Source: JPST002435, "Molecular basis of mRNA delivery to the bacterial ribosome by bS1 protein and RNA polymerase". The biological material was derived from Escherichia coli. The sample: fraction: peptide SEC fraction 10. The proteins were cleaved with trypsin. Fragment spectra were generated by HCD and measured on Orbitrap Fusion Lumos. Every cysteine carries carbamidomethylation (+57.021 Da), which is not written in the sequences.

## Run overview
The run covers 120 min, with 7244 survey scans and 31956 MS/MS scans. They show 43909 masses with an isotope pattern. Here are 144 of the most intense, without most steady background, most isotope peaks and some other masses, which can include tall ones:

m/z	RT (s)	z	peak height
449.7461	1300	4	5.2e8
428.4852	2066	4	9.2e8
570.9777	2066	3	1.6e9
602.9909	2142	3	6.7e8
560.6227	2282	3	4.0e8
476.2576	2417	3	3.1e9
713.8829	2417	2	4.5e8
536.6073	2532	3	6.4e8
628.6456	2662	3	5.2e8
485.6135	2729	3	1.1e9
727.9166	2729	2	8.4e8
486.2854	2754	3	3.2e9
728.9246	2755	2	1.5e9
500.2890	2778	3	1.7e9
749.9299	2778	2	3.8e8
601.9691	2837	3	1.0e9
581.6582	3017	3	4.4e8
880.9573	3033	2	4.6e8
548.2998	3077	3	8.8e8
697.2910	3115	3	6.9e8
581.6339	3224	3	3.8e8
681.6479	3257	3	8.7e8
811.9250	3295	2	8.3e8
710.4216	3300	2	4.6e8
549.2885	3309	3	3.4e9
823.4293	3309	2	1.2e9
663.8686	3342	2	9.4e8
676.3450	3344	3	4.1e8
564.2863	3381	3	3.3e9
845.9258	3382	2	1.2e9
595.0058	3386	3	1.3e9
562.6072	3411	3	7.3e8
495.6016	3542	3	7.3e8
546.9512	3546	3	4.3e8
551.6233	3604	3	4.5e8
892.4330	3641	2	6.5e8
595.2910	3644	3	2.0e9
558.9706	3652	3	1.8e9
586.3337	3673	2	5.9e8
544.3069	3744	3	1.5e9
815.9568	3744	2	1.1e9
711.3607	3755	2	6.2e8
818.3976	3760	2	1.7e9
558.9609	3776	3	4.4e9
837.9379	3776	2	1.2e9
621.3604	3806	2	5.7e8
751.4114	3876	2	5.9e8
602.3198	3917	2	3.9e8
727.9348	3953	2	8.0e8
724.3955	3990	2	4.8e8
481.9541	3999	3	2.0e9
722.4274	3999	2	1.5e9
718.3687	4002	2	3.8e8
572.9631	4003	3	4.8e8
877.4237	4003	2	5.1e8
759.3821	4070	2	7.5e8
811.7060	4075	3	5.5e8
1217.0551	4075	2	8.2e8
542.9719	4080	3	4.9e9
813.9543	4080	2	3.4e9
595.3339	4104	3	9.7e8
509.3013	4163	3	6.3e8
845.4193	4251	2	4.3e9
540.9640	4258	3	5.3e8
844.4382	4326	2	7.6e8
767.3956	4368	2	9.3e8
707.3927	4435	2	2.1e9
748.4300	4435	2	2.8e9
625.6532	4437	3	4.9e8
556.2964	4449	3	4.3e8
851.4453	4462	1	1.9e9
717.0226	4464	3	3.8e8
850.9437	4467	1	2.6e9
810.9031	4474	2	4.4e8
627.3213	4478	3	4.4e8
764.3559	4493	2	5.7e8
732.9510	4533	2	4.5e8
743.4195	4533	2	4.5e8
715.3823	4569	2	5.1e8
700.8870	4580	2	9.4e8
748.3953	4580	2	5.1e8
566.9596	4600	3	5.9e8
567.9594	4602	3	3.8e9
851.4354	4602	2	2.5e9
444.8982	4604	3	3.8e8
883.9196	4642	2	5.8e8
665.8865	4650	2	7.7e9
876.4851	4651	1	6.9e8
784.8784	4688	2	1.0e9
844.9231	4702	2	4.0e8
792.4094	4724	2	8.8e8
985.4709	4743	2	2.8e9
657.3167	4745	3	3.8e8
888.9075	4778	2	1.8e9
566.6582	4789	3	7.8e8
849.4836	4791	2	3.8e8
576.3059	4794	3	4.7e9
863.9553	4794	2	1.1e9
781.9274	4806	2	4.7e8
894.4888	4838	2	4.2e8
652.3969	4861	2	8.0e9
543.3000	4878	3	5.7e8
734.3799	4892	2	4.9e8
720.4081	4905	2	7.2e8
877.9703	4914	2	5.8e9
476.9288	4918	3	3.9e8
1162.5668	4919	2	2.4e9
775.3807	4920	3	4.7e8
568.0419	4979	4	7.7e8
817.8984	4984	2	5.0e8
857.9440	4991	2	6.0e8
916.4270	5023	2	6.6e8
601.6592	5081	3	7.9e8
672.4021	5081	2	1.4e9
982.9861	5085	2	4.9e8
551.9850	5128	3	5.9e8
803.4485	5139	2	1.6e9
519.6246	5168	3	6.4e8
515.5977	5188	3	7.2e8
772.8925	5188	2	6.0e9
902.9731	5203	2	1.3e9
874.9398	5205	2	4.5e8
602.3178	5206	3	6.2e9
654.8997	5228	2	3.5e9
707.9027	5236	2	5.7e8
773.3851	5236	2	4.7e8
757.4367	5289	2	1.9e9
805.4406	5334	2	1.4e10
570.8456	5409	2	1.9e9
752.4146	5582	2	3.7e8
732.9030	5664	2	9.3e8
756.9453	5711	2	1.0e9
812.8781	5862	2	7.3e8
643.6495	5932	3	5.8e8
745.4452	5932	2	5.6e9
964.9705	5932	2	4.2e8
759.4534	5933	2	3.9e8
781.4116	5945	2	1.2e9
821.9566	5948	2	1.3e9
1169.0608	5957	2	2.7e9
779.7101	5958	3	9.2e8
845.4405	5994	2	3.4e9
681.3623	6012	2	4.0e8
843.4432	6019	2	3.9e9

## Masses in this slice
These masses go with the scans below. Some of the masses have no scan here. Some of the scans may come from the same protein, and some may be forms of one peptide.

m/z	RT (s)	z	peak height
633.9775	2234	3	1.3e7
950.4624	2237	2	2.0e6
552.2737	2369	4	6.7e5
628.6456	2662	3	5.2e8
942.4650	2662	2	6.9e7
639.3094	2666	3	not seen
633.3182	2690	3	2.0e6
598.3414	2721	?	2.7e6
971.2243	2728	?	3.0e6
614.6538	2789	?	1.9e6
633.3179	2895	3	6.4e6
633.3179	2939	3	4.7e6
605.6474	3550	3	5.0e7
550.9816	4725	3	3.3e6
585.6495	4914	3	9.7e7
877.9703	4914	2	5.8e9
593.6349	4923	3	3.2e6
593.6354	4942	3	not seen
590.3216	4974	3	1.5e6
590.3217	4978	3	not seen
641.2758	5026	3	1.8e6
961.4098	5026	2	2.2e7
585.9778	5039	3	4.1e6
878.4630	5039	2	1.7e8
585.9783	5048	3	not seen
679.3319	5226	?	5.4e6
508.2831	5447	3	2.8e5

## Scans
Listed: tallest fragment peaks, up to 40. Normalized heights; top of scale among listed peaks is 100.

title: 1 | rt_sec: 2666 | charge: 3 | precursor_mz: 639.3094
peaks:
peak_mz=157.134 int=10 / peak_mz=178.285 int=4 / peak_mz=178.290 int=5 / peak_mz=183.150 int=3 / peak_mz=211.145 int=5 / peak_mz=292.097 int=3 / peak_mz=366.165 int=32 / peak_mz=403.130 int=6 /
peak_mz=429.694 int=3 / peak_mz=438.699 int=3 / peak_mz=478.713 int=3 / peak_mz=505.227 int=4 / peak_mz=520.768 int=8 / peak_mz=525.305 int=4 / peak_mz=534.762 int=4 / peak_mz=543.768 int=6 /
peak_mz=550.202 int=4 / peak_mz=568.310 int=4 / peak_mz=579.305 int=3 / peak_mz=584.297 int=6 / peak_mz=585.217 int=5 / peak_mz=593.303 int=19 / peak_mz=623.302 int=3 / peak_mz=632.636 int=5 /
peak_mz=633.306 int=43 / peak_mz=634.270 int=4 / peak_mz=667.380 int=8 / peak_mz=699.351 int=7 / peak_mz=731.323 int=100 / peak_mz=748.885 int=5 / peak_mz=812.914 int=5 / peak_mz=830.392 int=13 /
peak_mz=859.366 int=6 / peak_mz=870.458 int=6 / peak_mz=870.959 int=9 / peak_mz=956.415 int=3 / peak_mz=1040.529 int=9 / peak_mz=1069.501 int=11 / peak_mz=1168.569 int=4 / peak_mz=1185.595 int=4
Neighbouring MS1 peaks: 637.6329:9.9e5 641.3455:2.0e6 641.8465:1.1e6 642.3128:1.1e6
Ions assigned: 731.323 is y6 | 633.306 is precursor-H2O+++ | 366.165 is y6++ | 593.303 is b11++ | 830.392 is y7 | 1069.501 is b10-NH3 | 1040.529 is y9 | 520.768 is y9++ | 699.351 is y13++ | 584.297 is b11-H2O++ | 543.768 is b10++ | 859.366 is b8-NH3 | 403.130 is b3-NH3 | 812.914 is y15++ | 211.145 is PL internal | 585.217 is PEEND internal | 748.885 is y14++ | 1185.595 is b11 | 1168.569 is b11-NH3 | 634.270 is y5 | 534.762 is b10-H2O++ | 505.227 is y4 | 183.150 is PL-CO internal | 956.415 is b9-NH3 | 438.699 is b8++ | 429.694 is b8-H2O++ | 292.097 is b2 | 478.713 is b9-NH3++
Call: QM[Dioxidation]QVGGKDPLVPEENDK
Reliability: fairly high
Source protein: DNA-directed RNA polymerase subunit omega (rpoZ, P0A802)

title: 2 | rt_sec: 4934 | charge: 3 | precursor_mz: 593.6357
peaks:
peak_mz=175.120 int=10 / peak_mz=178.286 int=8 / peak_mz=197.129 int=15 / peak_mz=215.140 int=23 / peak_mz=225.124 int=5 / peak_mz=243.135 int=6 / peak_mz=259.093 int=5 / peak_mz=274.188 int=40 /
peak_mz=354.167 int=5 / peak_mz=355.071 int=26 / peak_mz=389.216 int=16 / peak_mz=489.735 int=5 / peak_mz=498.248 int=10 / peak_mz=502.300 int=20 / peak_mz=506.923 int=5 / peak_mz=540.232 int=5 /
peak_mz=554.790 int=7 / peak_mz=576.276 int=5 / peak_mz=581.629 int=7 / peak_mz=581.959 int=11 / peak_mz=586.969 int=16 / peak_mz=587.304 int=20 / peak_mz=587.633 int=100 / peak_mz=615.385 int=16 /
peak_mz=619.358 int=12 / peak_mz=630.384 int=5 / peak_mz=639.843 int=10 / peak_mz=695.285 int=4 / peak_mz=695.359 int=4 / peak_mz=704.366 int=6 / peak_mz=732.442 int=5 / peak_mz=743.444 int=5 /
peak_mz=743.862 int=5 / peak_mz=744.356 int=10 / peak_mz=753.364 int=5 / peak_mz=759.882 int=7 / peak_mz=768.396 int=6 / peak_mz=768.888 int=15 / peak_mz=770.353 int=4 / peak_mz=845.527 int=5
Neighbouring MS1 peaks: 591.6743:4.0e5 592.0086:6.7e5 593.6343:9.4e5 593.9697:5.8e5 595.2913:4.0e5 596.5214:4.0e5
Ions assigned: none
Call: no confident match

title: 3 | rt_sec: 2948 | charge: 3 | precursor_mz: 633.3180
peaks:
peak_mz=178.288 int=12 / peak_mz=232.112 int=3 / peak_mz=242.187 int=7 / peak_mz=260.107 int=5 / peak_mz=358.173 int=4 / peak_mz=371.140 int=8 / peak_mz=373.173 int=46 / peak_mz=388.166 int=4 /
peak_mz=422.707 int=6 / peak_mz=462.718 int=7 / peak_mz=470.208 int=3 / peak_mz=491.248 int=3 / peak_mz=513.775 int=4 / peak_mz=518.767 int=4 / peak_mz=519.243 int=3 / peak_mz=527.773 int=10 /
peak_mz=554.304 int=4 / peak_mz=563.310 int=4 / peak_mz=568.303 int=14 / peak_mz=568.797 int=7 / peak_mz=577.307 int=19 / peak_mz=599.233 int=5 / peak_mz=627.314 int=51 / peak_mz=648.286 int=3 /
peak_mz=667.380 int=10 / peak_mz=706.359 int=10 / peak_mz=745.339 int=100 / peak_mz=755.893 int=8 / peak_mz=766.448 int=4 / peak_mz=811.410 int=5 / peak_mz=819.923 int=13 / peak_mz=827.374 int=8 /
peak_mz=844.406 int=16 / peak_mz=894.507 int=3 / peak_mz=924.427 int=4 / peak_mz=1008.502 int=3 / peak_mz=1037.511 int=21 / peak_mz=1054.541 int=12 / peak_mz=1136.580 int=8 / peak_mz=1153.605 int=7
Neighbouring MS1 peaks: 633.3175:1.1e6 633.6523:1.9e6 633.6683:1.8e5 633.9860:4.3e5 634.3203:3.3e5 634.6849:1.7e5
Ions assigned: 745.339 is y6 | 627.314 is precursor-H2O+++ | 373.173 is y6++ | 1037.511 is b10-NH3 | 577.307 is b11++ | 844.406 is b8 | 568.303 is b11-H2O++ | 819.923 is y15++ | 1054.541 is b10 | 706.359 is y13++ | 527.773 is b10++ | 1136.580 is b11-NH3 | 755.893 is y14++ | 371.140 is b3-NH3 | 827.374 is b8-NH3 | 1153.605 is b11 | 568.797 is b11-NH3++ | 462.718 is b9-NH3++ | 422.707 is b8++ | 811.410 is y15-NH3++ | 599.233 is PEE[Methyl]ND internal | 260.107 is b2 | 924.427 is b9-NH3 | 388.166 is b3 | 518.767 is b10-H2O++ | 358.173 is y3-H2O | 470.208 is b4-NH3 | 232.112 is a2 | 648.286 is y5 | 519.243 is y4
Call: QMQVGGKDPLVPEE[Methyl]NDK
Reliability: medium
Competing matches: QMQVGGKDPLVPEEND[Methyl]K [very low]
The fragments leave the site open.
Source protein: DNA-directed RNA polymerase subunit omega (rpoZ, P0A802)

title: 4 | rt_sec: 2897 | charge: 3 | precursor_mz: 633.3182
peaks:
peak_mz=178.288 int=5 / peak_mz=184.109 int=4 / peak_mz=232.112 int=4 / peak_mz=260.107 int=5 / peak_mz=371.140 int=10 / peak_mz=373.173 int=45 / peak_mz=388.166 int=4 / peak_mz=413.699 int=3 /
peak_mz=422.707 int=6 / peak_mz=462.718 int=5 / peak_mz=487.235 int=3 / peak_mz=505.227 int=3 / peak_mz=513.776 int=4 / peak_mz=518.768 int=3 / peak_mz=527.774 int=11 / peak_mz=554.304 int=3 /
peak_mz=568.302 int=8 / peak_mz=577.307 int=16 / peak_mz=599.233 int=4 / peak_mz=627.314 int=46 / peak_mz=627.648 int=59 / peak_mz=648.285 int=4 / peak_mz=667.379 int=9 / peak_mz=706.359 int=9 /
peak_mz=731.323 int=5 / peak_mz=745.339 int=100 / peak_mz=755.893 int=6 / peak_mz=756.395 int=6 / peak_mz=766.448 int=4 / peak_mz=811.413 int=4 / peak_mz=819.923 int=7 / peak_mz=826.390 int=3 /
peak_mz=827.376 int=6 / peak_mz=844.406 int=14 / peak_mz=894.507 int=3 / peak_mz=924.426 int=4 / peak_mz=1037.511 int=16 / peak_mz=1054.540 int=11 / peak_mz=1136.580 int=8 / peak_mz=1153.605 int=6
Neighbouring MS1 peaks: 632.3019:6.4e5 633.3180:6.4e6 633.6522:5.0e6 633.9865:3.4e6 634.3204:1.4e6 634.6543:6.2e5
Ions assigned: 745.339 is y6 | 627.648 is precursor-NH3+++ | 627.314 is precursor-H2O+++ | 373.173 is y6++ | 577.307 is b11++ | 1037.511 is b10-NH3 | 844.406 is b8 | 1054.540 is b10 | 527.774 is b10++ | 371.140 is b3-NH3 | 706.359 is y13++ | 568.302 is b11-H2O++ | 1136.580 is b11-NH3 | 819.923 is y15++ | 1153.605 is b11 | 756.395 is y14++ iso1 | 827.376 is b8-NH3 | 422.707 is b8++ | 755.893 is y14++ | 462.718 is b9-NH3++ | 260.107 is b2 | 811.413 is y15-NH3++ | 388.166 is b3 | 599.233 is PE[Methyl]END internal | 232.112 is a2 | 648.285 is y5 | 924.426 is b9-NH3 | 826.390 is b8-H2O | 505.227 is y4 | 518.768 is b10-H2O++ | 413.699 is b8-H2O++ | 487.235 is b4
Call: QMQVGGKDPLVPE[Methyl]ENDK
Reliability: medium
Competing matches: QMQVGGKDPLVPEE[Methyl]NDK [very low]
The fragments leave the site open.
Source protein: DNA-directed RNA polymerase subunit omega (rpoZ, P0A802)

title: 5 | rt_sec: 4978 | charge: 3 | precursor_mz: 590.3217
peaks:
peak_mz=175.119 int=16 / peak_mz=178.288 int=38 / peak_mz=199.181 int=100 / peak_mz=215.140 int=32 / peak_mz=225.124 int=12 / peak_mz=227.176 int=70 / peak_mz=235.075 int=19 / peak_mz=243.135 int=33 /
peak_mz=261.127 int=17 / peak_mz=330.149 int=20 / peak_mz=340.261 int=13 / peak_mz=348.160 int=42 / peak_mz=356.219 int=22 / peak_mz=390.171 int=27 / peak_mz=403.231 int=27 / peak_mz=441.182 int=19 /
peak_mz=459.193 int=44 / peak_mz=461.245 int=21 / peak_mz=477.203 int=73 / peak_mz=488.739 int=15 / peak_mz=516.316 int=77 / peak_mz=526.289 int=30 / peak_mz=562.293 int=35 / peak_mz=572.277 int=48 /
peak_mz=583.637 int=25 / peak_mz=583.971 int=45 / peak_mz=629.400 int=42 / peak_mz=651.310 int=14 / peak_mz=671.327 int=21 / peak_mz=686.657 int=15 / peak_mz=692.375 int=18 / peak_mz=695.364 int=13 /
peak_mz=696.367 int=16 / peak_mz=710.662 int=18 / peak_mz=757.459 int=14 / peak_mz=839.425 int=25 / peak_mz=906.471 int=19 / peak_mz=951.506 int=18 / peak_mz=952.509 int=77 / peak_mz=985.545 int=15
Ions assigned: none
Call: unassigned

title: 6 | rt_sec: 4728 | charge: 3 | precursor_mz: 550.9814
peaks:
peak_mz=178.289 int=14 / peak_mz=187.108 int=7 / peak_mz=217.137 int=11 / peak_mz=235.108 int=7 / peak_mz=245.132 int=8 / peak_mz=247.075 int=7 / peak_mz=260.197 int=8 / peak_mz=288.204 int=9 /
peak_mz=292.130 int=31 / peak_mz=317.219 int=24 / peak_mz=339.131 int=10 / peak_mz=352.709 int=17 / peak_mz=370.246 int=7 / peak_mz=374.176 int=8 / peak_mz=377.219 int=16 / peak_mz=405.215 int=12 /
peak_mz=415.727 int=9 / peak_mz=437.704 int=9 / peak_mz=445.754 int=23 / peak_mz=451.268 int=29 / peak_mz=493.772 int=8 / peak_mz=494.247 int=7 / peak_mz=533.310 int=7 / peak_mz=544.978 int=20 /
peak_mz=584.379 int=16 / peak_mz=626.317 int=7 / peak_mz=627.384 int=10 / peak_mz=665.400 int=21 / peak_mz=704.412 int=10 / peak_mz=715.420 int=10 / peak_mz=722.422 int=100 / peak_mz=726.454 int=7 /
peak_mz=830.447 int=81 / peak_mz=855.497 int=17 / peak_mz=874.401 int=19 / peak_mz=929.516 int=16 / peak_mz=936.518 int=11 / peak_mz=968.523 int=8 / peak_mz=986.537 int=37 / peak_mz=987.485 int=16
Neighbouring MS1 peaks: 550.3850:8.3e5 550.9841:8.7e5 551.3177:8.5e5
Ions assigned: 722.422 is y6 | 830.447 is b7 | 986.537 is b9 | 451.268 is y3 | 665.400 is y5 | 544.978 is precursor-H2O+++ | 352.709 is y6-H2O++ | 584.379 is b5 | 929.516 is b8 | 217.137 is LM-CO internal | 936.518 is y8 | 704.412 is y6-H2O | 715.420 is b6 | 288.204 is y2 | 415.727 is b7++ | 245.132 is LM internal | 968.523 is b9-H2O | 493.772 is b9++ | 370.246 is b3 | 247.075 is MD internal
Call: KLQTLMDVGLTYIR
Reliability: high
Source protein: UvrABC system protein A (uvrA, Q8X5U9)

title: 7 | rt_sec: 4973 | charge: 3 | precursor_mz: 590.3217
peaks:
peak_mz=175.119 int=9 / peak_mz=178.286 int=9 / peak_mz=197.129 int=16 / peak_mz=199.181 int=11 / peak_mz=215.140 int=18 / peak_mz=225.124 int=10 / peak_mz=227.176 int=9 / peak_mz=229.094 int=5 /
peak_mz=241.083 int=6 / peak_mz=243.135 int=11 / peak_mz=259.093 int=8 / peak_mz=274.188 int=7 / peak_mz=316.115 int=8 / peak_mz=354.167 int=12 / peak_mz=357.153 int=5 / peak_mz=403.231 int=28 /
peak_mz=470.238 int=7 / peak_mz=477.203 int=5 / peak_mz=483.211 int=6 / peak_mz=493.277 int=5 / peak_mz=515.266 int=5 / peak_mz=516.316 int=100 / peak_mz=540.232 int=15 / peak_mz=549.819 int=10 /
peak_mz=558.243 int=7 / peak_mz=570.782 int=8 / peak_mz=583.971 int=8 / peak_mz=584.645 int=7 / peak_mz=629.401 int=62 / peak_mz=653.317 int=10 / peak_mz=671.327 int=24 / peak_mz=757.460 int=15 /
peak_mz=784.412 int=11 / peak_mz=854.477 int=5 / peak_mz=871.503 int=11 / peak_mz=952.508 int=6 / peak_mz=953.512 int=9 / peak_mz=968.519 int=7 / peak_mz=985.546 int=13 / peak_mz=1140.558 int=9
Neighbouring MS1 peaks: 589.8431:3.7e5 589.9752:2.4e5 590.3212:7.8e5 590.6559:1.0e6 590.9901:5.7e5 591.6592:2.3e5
Ions assigned: none
Call: not identified

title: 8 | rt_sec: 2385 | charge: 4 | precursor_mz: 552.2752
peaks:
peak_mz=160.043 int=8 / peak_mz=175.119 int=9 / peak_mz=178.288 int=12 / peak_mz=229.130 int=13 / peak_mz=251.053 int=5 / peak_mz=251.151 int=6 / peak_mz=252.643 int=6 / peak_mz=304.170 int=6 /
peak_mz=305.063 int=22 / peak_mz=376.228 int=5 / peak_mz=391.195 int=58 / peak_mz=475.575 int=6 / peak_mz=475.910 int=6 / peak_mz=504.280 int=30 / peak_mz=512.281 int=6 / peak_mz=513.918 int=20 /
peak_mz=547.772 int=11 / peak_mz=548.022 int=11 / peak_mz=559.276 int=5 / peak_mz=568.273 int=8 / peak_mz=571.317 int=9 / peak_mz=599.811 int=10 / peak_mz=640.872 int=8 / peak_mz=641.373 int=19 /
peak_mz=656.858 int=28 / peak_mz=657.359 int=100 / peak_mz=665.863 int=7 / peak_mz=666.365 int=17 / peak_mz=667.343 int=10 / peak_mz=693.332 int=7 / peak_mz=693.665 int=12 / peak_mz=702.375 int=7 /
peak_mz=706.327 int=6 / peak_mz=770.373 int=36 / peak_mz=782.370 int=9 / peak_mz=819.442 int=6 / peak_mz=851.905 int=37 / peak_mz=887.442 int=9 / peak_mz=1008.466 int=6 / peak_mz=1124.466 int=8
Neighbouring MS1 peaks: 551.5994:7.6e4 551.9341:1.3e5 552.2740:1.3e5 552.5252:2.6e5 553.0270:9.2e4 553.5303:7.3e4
Ions assigned: 391.195 is y3 | 851.905 is b14++ | 770.373 is b13++ | 504.280 is y4 | 513.918 is b13+++ | 693.665 is y17+++ iso1 | 548.022 is precursor-NH3++++ | 547.772 is precursor-H2O++++ | 599.811 is b10++ | 667.343 is y5 | 175.119 is y1 | 782.370 is y6 | 568.273 is b14+++ | 693.332 is y17+++ | 475.910 is b12+++ iso1 | 252.643 is y4++ | 475.575 is b12+++ | 251.151 is HL internal | 706.327 is y11-H2O++ | 1008.466 is y8
Call: KHLPEATHHFPEDYITDR
Reliability: fairly high
Source protein: GTPase Era (era, P58070)

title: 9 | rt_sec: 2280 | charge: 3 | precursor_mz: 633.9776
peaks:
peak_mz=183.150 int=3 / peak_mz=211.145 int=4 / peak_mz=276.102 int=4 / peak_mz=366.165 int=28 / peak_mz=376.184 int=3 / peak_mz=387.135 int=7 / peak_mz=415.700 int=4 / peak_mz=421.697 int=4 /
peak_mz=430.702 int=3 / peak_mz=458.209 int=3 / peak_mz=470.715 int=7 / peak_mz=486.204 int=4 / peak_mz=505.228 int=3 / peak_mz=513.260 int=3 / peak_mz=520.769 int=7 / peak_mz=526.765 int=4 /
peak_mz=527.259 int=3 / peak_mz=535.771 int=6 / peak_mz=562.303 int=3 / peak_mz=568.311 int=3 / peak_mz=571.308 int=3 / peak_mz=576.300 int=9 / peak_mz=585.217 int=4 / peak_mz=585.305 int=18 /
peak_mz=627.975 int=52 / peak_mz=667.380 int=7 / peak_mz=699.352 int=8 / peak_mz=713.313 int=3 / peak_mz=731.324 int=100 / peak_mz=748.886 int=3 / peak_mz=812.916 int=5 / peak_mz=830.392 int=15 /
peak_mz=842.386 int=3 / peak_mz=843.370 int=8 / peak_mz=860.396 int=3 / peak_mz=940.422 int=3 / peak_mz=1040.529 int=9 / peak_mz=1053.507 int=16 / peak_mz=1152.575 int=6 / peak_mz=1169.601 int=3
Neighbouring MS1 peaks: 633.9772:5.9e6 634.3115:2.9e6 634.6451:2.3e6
Against scan 1, the neutral mass is about 16.00 Da lighter. The peaks in common include scan 1's y6, y6++, y7, y9, y9++, y13++, y14++ and y15++. Moved by the same mass, divided by the ion's charge: scan 1's b2 to 276.102, b8++ to 430.702, b10++ to 535.771, b11 to 1169.601, b11++ to 585.305.
Ions assigned: 731.324 is y6 | 627.975 is precursor-H2O+++ | 366.165 is y6++ | 585.305 is b11++ | 1053.507 is b10-NH3 | 830.392 is y7 | 576.300 is b11-H2O++ | 1040.529 is y9 | 843.370 is b8-NH3 | 699.352 is y13++ | 520.769 is y9++ | 387.135 is b3-NH3 | 470.715 is b9-NH3++ | 1152.575 is b11-NH3 | 535.771 is b10++ | 812.916 is y15++ | 421.697 is b8-H2O++ | 276.102 is b2 | 585.217 is PEEND internal | 526.765 is b10-H2O++ | 415.700 is y7++ | 486.204 is b4-NH3 | 211.145 is PL internal | 860.396 is b8 | 430.702 is b8++ | 940.422 is b9-NH3 | 1169.601 is b11 | 748.886 is y14++ | 505.228 is y4 | 842.386 is b8-H2O | 183.150 is PL-CO internal | 527.259 is b10-NH3++ | 713.313 is y6-H2O | 376.184 is y3
Call: QM[Oxidation]QVGGKDPLVPEENDK
Reliability: high
Source protein: DNA-directed RNA polymerase subunit omega (rpoZ, P0A802)

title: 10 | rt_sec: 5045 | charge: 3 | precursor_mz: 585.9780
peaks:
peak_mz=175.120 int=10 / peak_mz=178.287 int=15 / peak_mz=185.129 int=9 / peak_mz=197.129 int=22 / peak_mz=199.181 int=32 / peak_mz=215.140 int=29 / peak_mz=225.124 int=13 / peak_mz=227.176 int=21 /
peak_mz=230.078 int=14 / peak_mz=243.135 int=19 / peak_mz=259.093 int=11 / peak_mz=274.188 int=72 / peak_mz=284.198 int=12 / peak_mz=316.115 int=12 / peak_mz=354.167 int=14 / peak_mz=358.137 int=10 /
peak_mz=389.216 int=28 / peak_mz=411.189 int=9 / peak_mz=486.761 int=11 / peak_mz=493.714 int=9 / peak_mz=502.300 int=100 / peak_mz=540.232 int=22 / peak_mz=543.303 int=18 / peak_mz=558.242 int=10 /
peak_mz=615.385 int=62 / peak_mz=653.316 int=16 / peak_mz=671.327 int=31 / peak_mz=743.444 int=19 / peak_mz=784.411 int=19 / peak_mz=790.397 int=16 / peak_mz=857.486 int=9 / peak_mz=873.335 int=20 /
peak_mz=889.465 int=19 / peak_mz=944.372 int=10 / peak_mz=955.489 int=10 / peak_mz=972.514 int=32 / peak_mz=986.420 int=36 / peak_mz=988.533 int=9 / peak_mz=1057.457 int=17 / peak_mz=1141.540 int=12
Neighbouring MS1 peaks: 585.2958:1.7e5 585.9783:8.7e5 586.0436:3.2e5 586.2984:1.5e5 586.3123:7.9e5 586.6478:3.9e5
Ions assigned: 502.300 is y4 | 274.188 is y2 | 615.385 is y5 | 199.181 is LI-CO internal | 972.514 is y8 | 671.327 is b6 | 215.140 is a2 | 389.216 is y3 | 540.232 is b5-H2O | 227.176 is LI internal | 743.444 is y6 | 784.411 is b7 | 243.135 is b2 | 543.303 is y9++ | 653.316 is b6-H2O | 354.167 is b3-H2O | 230.078 is N[Deamidated]N internal | 225.124 is b2-H2O | 1141.540 is b10 | 284.198 is GLI internal | 316.115 is EEG internal | 259.093 is EE internal | 486.761 is y8++ | 175.120 is y1 | 955.489 is y8-NH3 | 558.242 is b5 | 358.137 is N[Deamidated]NQ internal | 857.486 is y7
Call: EIEEGLIN[Deamidated]NQILDVR
Reliability: fairly high
Competing matches: EIEEGLINN[Deamidated]QILDVR [very low]
The fragments leave the site open.
Source protein: DNA-directed RNA polymerase subunit omega (rpoZ, P0A802)

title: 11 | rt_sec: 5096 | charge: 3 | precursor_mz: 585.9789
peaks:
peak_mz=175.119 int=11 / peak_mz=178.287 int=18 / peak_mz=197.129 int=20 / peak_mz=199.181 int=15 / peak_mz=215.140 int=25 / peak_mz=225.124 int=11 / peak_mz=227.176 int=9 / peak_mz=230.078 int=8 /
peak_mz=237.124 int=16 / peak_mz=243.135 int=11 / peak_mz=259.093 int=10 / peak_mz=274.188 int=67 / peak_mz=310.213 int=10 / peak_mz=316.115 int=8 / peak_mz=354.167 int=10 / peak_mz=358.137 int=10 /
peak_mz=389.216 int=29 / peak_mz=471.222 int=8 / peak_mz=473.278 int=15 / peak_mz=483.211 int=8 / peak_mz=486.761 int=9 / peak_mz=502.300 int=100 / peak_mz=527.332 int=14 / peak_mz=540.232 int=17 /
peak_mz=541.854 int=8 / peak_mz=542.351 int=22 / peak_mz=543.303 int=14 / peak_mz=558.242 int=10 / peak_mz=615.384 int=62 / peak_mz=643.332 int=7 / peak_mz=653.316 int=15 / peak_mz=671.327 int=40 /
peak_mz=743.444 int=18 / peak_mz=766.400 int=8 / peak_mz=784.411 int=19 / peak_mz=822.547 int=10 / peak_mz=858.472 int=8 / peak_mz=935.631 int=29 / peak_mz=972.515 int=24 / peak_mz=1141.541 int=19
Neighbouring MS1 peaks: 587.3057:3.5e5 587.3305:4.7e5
Same precursor as scan 10. A modification may sit on another residue here, which would move the fragments between the two sites. The peaks in common include scan 10's y2, y3, y4, y5, y6, y8, y8++ and y9++.
Ions assigned: 502.300 is y4 | 274.188 is y2 | 615.384 is y5 | 671.327 is b6 | 389.216 is y3 | 215.140 is a2 | 972.515 is y8 | 1141.541 is b10 | 784.411 is b7 | 743.444 is y6 | 540.232 is b5-H2O | 653.316 is b6-H2O | 199.181 is LI-CO internal | 543.303 is y9++ | 175.119 is y1 | 225.124 is b2-H2O | 243.135 is b2 | 354.167 is b3-H2O | 358.137 is NN[Deamidated]Q internal | 558.242 is b5 | 259.093 is EE internal | 227.176 is LI internal | 486.761 is y8++ | 230.078 is NN[Deamidated] internal | 471.222 is INN[Deamidated]Q internal | 858.472 is y7 | 483.211 is b4-H2O | 766.400 is b7-H2O | 316.115 is EEG internal | 643.332 is a6
Call: EIEEGLINN[Deamidated]QILDVR
Reliability: fairly high
Source protein: DNA-directed RNA polymerase subunit omega (rpoZ, P0A802)

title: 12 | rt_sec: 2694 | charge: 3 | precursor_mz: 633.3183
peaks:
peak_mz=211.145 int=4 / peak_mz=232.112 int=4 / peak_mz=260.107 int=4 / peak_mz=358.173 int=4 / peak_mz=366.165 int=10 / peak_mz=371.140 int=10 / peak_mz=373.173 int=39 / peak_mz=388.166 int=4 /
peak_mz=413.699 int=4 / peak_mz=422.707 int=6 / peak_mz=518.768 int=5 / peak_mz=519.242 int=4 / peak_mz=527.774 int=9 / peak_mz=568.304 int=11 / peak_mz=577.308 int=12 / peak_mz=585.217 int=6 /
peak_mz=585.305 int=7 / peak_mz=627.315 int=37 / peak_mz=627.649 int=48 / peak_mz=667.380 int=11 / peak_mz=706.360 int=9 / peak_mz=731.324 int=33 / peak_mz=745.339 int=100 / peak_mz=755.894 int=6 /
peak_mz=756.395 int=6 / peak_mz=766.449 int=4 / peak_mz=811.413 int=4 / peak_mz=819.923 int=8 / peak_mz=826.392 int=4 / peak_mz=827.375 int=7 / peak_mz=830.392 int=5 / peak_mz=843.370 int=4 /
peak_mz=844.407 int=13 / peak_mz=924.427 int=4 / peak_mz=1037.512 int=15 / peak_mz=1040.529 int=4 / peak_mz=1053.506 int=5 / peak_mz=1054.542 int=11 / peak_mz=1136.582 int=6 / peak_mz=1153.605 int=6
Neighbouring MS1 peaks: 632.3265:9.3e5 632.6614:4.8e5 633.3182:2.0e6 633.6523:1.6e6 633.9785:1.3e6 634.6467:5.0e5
Ions assigned: none
Call: no reliable match

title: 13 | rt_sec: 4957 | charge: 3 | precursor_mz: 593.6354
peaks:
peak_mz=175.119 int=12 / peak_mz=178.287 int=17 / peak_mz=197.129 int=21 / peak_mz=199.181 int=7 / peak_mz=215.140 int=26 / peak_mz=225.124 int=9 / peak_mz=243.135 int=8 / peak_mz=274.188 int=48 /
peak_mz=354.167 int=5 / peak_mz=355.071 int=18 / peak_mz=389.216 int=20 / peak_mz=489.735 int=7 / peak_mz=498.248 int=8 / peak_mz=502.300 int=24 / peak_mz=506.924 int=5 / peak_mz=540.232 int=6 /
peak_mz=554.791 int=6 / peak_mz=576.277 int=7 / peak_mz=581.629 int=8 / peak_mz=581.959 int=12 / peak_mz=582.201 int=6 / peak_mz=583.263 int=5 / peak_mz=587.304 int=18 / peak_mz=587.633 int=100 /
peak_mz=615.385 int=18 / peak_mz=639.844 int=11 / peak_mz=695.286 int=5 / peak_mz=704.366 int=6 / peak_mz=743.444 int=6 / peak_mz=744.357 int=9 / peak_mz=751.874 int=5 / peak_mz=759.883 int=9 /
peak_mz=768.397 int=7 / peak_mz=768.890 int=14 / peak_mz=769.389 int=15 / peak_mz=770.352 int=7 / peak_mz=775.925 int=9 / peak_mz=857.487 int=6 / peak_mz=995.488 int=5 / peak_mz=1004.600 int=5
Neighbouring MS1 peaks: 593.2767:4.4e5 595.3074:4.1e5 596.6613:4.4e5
Ions assigned: none
Call: unknown

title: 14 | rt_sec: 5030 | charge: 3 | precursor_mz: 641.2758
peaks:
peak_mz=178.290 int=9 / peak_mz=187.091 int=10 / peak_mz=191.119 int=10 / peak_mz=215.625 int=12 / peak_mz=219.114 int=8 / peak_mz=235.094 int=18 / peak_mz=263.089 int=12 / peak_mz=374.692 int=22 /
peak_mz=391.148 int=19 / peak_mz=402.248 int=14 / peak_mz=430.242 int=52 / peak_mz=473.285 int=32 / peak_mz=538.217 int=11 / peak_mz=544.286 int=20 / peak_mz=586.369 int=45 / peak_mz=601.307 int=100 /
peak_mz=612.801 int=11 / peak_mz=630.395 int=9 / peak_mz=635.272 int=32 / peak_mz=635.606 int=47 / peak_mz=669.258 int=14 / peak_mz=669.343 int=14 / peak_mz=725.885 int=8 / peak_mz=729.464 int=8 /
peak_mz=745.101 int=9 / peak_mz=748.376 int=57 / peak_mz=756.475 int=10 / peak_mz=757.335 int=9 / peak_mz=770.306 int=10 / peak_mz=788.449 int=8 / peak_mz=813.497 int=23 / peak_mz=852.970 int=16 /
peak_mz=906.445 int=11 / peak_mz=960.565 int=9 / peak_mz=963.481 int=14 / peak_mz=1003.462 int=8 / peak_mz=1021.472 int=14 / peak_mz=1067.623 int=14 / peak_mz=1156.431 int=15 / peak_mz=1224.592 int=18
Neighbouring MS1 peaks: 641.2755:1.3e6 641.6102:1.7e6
Ions assigned: 601.307 is y6 | 748.376 is y7 | 430.242 is y4 | 635.606 is precursor-NH3+++ | 635.272 is precursor-H2O+++ | 374.692 is y7++ | 544.286 is y5 | 391.148 is b3 | 235.094 is a2 | 1156.431 is b10-H2O | 669.258 is b5 | 1021.472 is y10 | 215.625 is y4++ | 263.089 is b2 | 906.445 is y9 | 538.217 is b4 | 770.306 is b6 | 757.335 is y14-H2O++ | 1003.462 is y10-H2O
Call: MMQFMTMDGTFGNPASR
Reliability: high
Source protein: Cysteine desulfurase IscS (iscS, P0A6B9)

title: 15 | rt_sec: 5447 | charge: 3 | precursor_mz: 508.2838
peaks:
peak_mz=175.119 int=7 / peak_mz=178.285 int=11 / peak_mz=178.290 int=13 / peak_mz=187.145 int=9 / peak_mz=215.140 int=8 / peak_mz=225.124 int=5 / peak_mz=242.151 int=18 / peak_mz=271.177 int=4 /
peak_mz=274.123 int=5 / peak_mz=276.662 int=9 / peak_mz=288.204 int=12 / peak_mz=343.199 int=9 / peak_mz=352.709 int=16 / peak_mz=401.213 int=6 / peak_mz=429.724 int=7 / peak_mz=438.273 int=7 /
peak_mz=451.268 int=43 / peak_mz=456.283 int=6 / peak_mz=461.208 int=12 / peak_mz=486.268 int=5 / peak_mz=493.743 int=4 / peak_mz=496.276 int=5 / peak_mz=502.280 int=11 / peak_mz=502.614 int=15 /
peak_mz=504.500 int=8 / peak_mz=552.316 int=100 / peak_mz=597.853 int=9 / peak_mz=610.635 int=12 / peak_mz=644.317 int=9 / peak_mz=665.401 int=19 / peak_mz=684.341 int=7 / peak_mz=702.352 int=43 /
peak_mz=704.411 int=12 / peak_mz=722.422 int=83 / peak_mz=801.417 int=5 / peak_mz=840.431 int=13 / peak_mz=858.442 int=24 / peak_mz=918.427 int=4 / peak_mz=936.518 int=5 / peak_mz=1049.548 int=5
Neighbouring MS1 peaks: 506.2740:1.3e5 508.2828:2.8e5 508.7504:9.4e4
Compared with scan 6, the neutral mass is about 128.09 Da lighter. Recurring here: that scan's y2, y3, y5, y6 and y8. Moved by the same mass: scan 6's b3 to 242.151 (b2 here), b5 to 456.283 (b4 here), b7 to 702.352 (b6 here), b8 to 801.417 (b7 here), b9 to 858.442 (b8 here).
Ions assigned: 552.316 is y4 | 722.422 is y6 | 451.268 is y3 | 702.352 is b6 | 858.442 is b8 | 665.401 is y5 | 242.151 is b2 | 352.709 is y6-H2O++ | 502.614 is precursor-H2O+++ iso1 | 840.431 is b8-H2O | 461.208 is TLMD internal | 288.204 is y2 | 704.411 is y6-H2O | 502.280 is precursor-H2O+++ | 276.662 is y4++ | 343.199 is b3 | 187.145 is TL-CO internal | 215.140 is TL internal | 684.341 is b6-H2O | 175.119 is y1 | 438.273 is b4-H2O | 456.283 is b4 | 1049.548 is y9-H2O | 936.518 is y8 | 225.124 is b2-NH3 | 801.417 is b7 | 271.177 is y2-NH3
Call: LQTLMDVGLTYIR
Reliability: high
Source protein: UvrABC system protein A (uvrA, Q8X5U9)

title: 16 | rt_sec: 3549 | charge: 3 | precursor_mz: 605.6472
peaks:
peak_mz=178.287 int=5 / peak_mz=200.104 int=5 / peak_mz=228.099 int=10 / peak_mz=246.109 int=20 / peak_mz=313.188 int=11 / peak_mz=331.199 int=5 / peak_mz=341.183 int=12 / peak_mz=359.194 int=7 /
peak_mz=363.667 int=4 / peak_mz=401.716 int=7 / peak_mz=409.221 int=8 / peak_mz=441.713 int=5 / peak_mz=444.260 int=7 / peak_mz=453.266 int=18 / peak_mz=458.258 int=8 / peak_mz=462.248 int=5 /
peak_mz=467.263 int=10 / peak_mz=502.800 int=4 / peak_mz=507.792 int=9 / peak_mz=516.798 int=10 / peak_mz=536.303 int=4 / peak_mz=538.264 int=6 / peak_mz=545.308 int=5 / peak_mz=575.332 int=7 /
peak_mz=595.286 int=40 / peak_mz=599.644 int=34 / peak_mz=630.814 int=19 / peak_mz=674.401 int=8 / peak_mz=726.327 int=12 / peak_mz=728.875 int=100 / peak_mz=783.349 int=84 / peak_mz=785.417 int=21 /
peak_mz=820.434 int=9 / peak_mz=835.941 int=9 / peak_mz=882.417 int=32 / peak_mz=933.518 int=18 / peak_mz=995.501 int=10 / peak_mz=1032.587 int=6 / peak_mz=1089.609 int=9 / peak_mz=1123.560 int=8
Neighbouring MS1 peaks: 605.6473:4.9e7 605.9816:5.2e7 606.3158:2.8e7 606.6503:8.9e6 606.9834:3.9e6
Ions assigned: 728.875 is y13++ | 783.349 is y7 | 595.286 is y5 | 599.644 is precursor-H2O+++ | 882.417 is y8 | 785.417 is y14++ | 246.109 is b3 | 630.814 is y11++ | 933.518 is b9 | 341.183 is b4-H2O | 726.327 is y6 | 995.501 is y9 | 228.099 is b3-H2O | 467.263 is b9++ | 516.798 is b10++ | 1089.609 is b11 | 835.941 is y15++ | 507.792 is b10-H2O++ | 820.434 is b8 | 1123.560 is y10 | 458.258 is b9-H2O++ | 409.221 is y3 | 674.401 is PVHQIV internal | 359.194 is b4 | 575.332 is PVHQI internal | 401.716 is b8-H2O++ | 1032.587 is b10 | 538.264 is y4 | 441.713 is y8++ | 462.248 is PVHQ internal | 545.308 is b11++ | 331.199 is a4 | 536.303 is b11-H2O++ | 363.667 is y6++
Call: SGTLPVHQIVGMGEAYR
Reliability: high
Source protein: Cysteine desulfurase IscS (iscS, P0A6B9)

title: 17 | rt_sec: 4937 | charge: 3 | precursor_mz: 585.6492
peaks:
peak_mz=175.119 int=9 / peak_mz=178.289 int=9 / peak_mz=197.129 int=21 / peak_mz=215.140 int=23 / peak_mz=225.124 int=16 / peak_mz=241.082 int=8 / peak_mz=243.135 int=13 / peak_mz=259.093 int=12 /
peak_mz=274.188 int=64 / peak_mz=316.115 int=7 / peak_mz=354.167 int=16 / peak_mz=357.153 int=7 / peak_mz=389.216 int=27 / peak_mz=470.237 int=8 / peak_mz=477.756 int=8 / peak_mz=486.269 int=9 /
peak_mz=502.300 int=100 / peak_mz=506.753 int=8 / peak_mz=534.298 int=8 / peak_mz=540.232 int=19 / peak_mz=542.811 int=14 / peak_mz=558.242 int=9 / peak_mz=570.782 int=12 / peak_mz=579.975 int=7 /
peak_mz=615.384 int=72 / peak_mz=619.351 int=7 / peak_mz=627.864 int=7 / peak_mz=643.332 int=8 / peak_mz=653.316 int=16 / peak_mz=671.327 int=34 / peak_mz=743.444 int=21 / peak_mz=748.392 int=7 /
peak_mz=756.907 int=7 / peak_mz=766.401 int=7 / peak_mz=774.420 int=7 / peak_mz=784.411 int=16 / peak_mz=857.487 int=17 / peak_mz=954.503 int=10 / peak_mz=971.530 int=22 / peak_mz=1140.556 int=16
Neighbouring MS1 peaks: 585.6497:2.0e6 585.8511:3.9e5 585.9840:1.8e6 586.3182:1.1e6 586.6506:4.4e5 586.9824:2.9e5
Against scan 10, this peptide measures about 0.99 Da lighter. Recurring here: scan 10's b7, y1, y2, y3, y4, y5, y6 and y7. Shifted by that mass, divided by the ion's charge: that scan's b10 to 1140.556, y8 to 971.530, y8++ to 486.269, y9++ to 542.811.
Ions assigned: 502.300 is y4 | 615.384 is y5 | 274.188 is y2 | 671.327 is b6 | 389.216 is y3 | 215.140 is a2 | 971.530 is y8 | 743.444 is y6 | 540.232 is b5-H2O | 857.487 is y7 | 784.411 is b7 | 653.316 is b6-H2O | 354.167 is b3-H2O | 225.124 is b2-H2O | 1140.556 is b10 | 542.811 is y9++ | 243.135 is b2 | 259.093 is EE internal | 954.503 is y8-NH3 | 486.269 is y8++ | 558.242 is b5 | 175.119 is y1 | 470.237 is INNQ internal | 643.332 is a6 | 241.082 is EE-H2O internal | 534.298 is y9-NH3++ | 477.756 is y8-NH3++ | 627.864 is y11++ | 579.975 is precursor-NH3+++ | 756.907 is y13++ | 316.115 is EEG internal | 357.153 is NNQ internal | 619.351 is y11-NH3++ | 766.401 is b7-H2O | 748.392 is y13-NH3++
Call: EIEEGLINNQILDVR
Reliability: high
Source protein: DNA-directed RNA polymerase subunit omega (rpoZ, P0A802)

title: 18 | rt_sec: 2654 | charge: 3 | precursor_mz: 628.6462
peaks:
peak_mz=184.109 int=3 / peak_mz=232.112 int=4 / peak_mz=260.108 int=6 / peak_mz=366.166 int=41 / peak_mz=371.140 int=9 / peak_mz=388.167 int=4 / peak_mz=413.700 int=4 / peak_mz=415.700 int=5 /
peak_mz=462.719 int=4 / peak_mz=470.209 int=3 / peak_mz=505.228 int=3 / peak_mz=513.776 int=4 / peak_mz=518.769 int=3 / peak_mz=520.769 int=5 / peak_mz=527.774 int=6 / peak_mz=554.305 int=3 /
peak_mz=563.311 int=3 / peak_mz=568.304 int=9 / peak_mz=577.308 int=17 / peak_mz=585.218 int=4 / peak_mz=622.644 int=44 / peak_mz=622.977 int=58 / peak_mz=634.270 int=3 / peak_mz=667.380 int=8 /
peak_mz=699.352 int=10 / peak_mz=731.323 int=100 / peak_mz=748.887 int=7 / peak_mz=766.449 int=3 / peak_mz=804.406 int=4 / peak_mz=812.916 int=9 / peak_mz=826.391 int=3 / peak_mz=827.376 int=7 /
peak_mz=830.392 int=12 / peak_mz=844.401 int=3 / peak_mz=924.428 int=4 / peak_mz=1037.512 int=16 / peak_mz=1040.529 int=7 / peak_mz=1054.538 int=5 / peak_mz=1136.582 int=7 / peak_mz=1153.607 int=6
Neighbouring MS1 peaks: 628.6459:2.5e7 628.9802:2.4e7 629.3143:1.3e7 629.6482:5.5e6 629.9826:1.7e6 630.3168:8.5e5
Relative to scan 9, the neutral mass is about 15.99 Da lighter. Recurring here: scan 9's y6++, y7, y7++, y9, y9++, y13++, y14++ and y15++. Moved by the same mass, divided by the ion's charge: scan 9's b2 to 260.108, b8 to 844.401, b10++ to 527.774, b11 to 1153.607, b11++ to 577.308.
Ions assigned: 731.323 is y6 | 622.977 is precursor-NH3+++ | 622.644 is precursor-H2O+++ | 366.166 is y6++ | 577.308 is b11++ | 1037.512 is b10-NH3 | 830.392 is y7 | 699.352 is y13++ | 568.304 is b11-H2O++ | 371.140 is b3-NH3 | 812.916 is y15++ | 748.887 is y14++ | 1136.582 is b11-NH3 | 1040.529 is y9 | 827.376 is b8-NH3 | 527.774 is b10++ | 1153.607 is b11 | 260.108 is b2 | 415.700 is y7++ | 1054.538 is b10 | 520.769 is y9++ | 388.167 is b3 | 462.719 is b9-NH3++ | 585.218 is PEEND internal | 924.428 is b9-NH3 | 232.112 is a2 | 413.700 is b8-H2O++ | 804.406 is y15-NH3++ | 505.228 is y4 | 518.769 is b10-H2O++ | 634.270 is y5 | 826.391 is b8-H2O | 470.209 is b4-NH3 | 844.401 is b8
Call: QMQVGGKDPLVPEENDK
Reliability: high
Source protein: DNA-directed RNA polymerase subunit omega (rpoZ, P0A802)

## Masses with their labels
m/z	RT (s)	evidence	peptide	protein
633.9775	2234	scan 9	QM[Oxidation]QVGGKDPLVPEENDK	rpoZ
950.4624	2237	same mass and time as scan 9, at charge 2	QM[Oxidation]QVGGKDPLVPEENDK	rpoZ
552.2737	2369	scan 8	KHLPEATHHFPEDYITDR	era
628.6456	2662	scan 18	QMQVGGKDPLVPEENDK	rpoZ
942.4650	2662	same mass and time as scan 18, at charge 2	QMQVGGKDPLVPEENDK	rpoZ
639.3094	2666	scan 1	QM[Dioxidation]QVGGKDPLVPEENDK	rpoZ
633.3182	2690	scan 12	unassigned	-
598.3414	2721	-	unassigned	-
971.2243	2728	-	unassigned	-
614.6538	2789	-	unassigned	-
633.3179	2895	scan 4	QMQVGGKDPLVPE[Methyl]ENDK (site uncertain)	rpoZ
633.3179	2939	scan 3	QMQVGGKDPLVPEE[Methyl]NDK (site uncertain)	rpoZ
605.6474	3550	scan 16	SGTLPVHQIVGMGEAYR	iscS
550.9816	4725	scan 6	KLQTLMDVGLTYIR	uvrA
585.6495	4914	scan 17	EIEEGLINNQILDVR	rpoZ
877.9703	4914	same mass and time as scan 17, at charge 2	EIEEGLINNQILDVR	rpoZ
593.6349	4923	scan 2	unassigned	-
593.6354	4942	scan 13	unassigned	-
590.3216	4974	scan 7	unassigned	-
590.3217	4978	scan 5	unassigned	-
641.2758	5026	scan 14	MMQFMTMDGTFGNPASR	iscS
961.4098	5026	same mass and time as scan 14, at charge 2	MMQFMTMDGTFGNPASR	iscS
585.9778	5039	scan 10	EIEEGLIN[Deamidated]NQILDVR (site uncertain)	rpoZ
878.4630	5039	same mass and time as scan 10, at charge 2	EIEEGLIN[Deamidated]NQILDVR (site uncertain)	rpoZ
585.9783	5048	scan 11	EIEEGLINN[Deamidated]QILDVR	rpoZ
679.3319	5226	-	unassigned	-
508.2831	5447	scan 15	LQTLMDVGLTYIR	uvrA

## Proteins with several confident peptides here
- Scans 1, 3, 4, 9, 10, 11, 17 and 18: 2 peptides of DNA-directed RNA polymerase subunit omega (rpoZ, P0A802). These scans cover residues 29-45 and 53-67 of its 91 residues.
- Scans 6 and 15: 2 peptides of UvrABC system protein A (uvrA, Q8X5U9). These scans cover residues 809-822 of its 940 residues.
- Scans 14 and 16: 2 peptides of Cysteine desulfurase IscS (iscS, P0A6B9). These scans cover residues 23-39 and 241-257 of its 404 residues.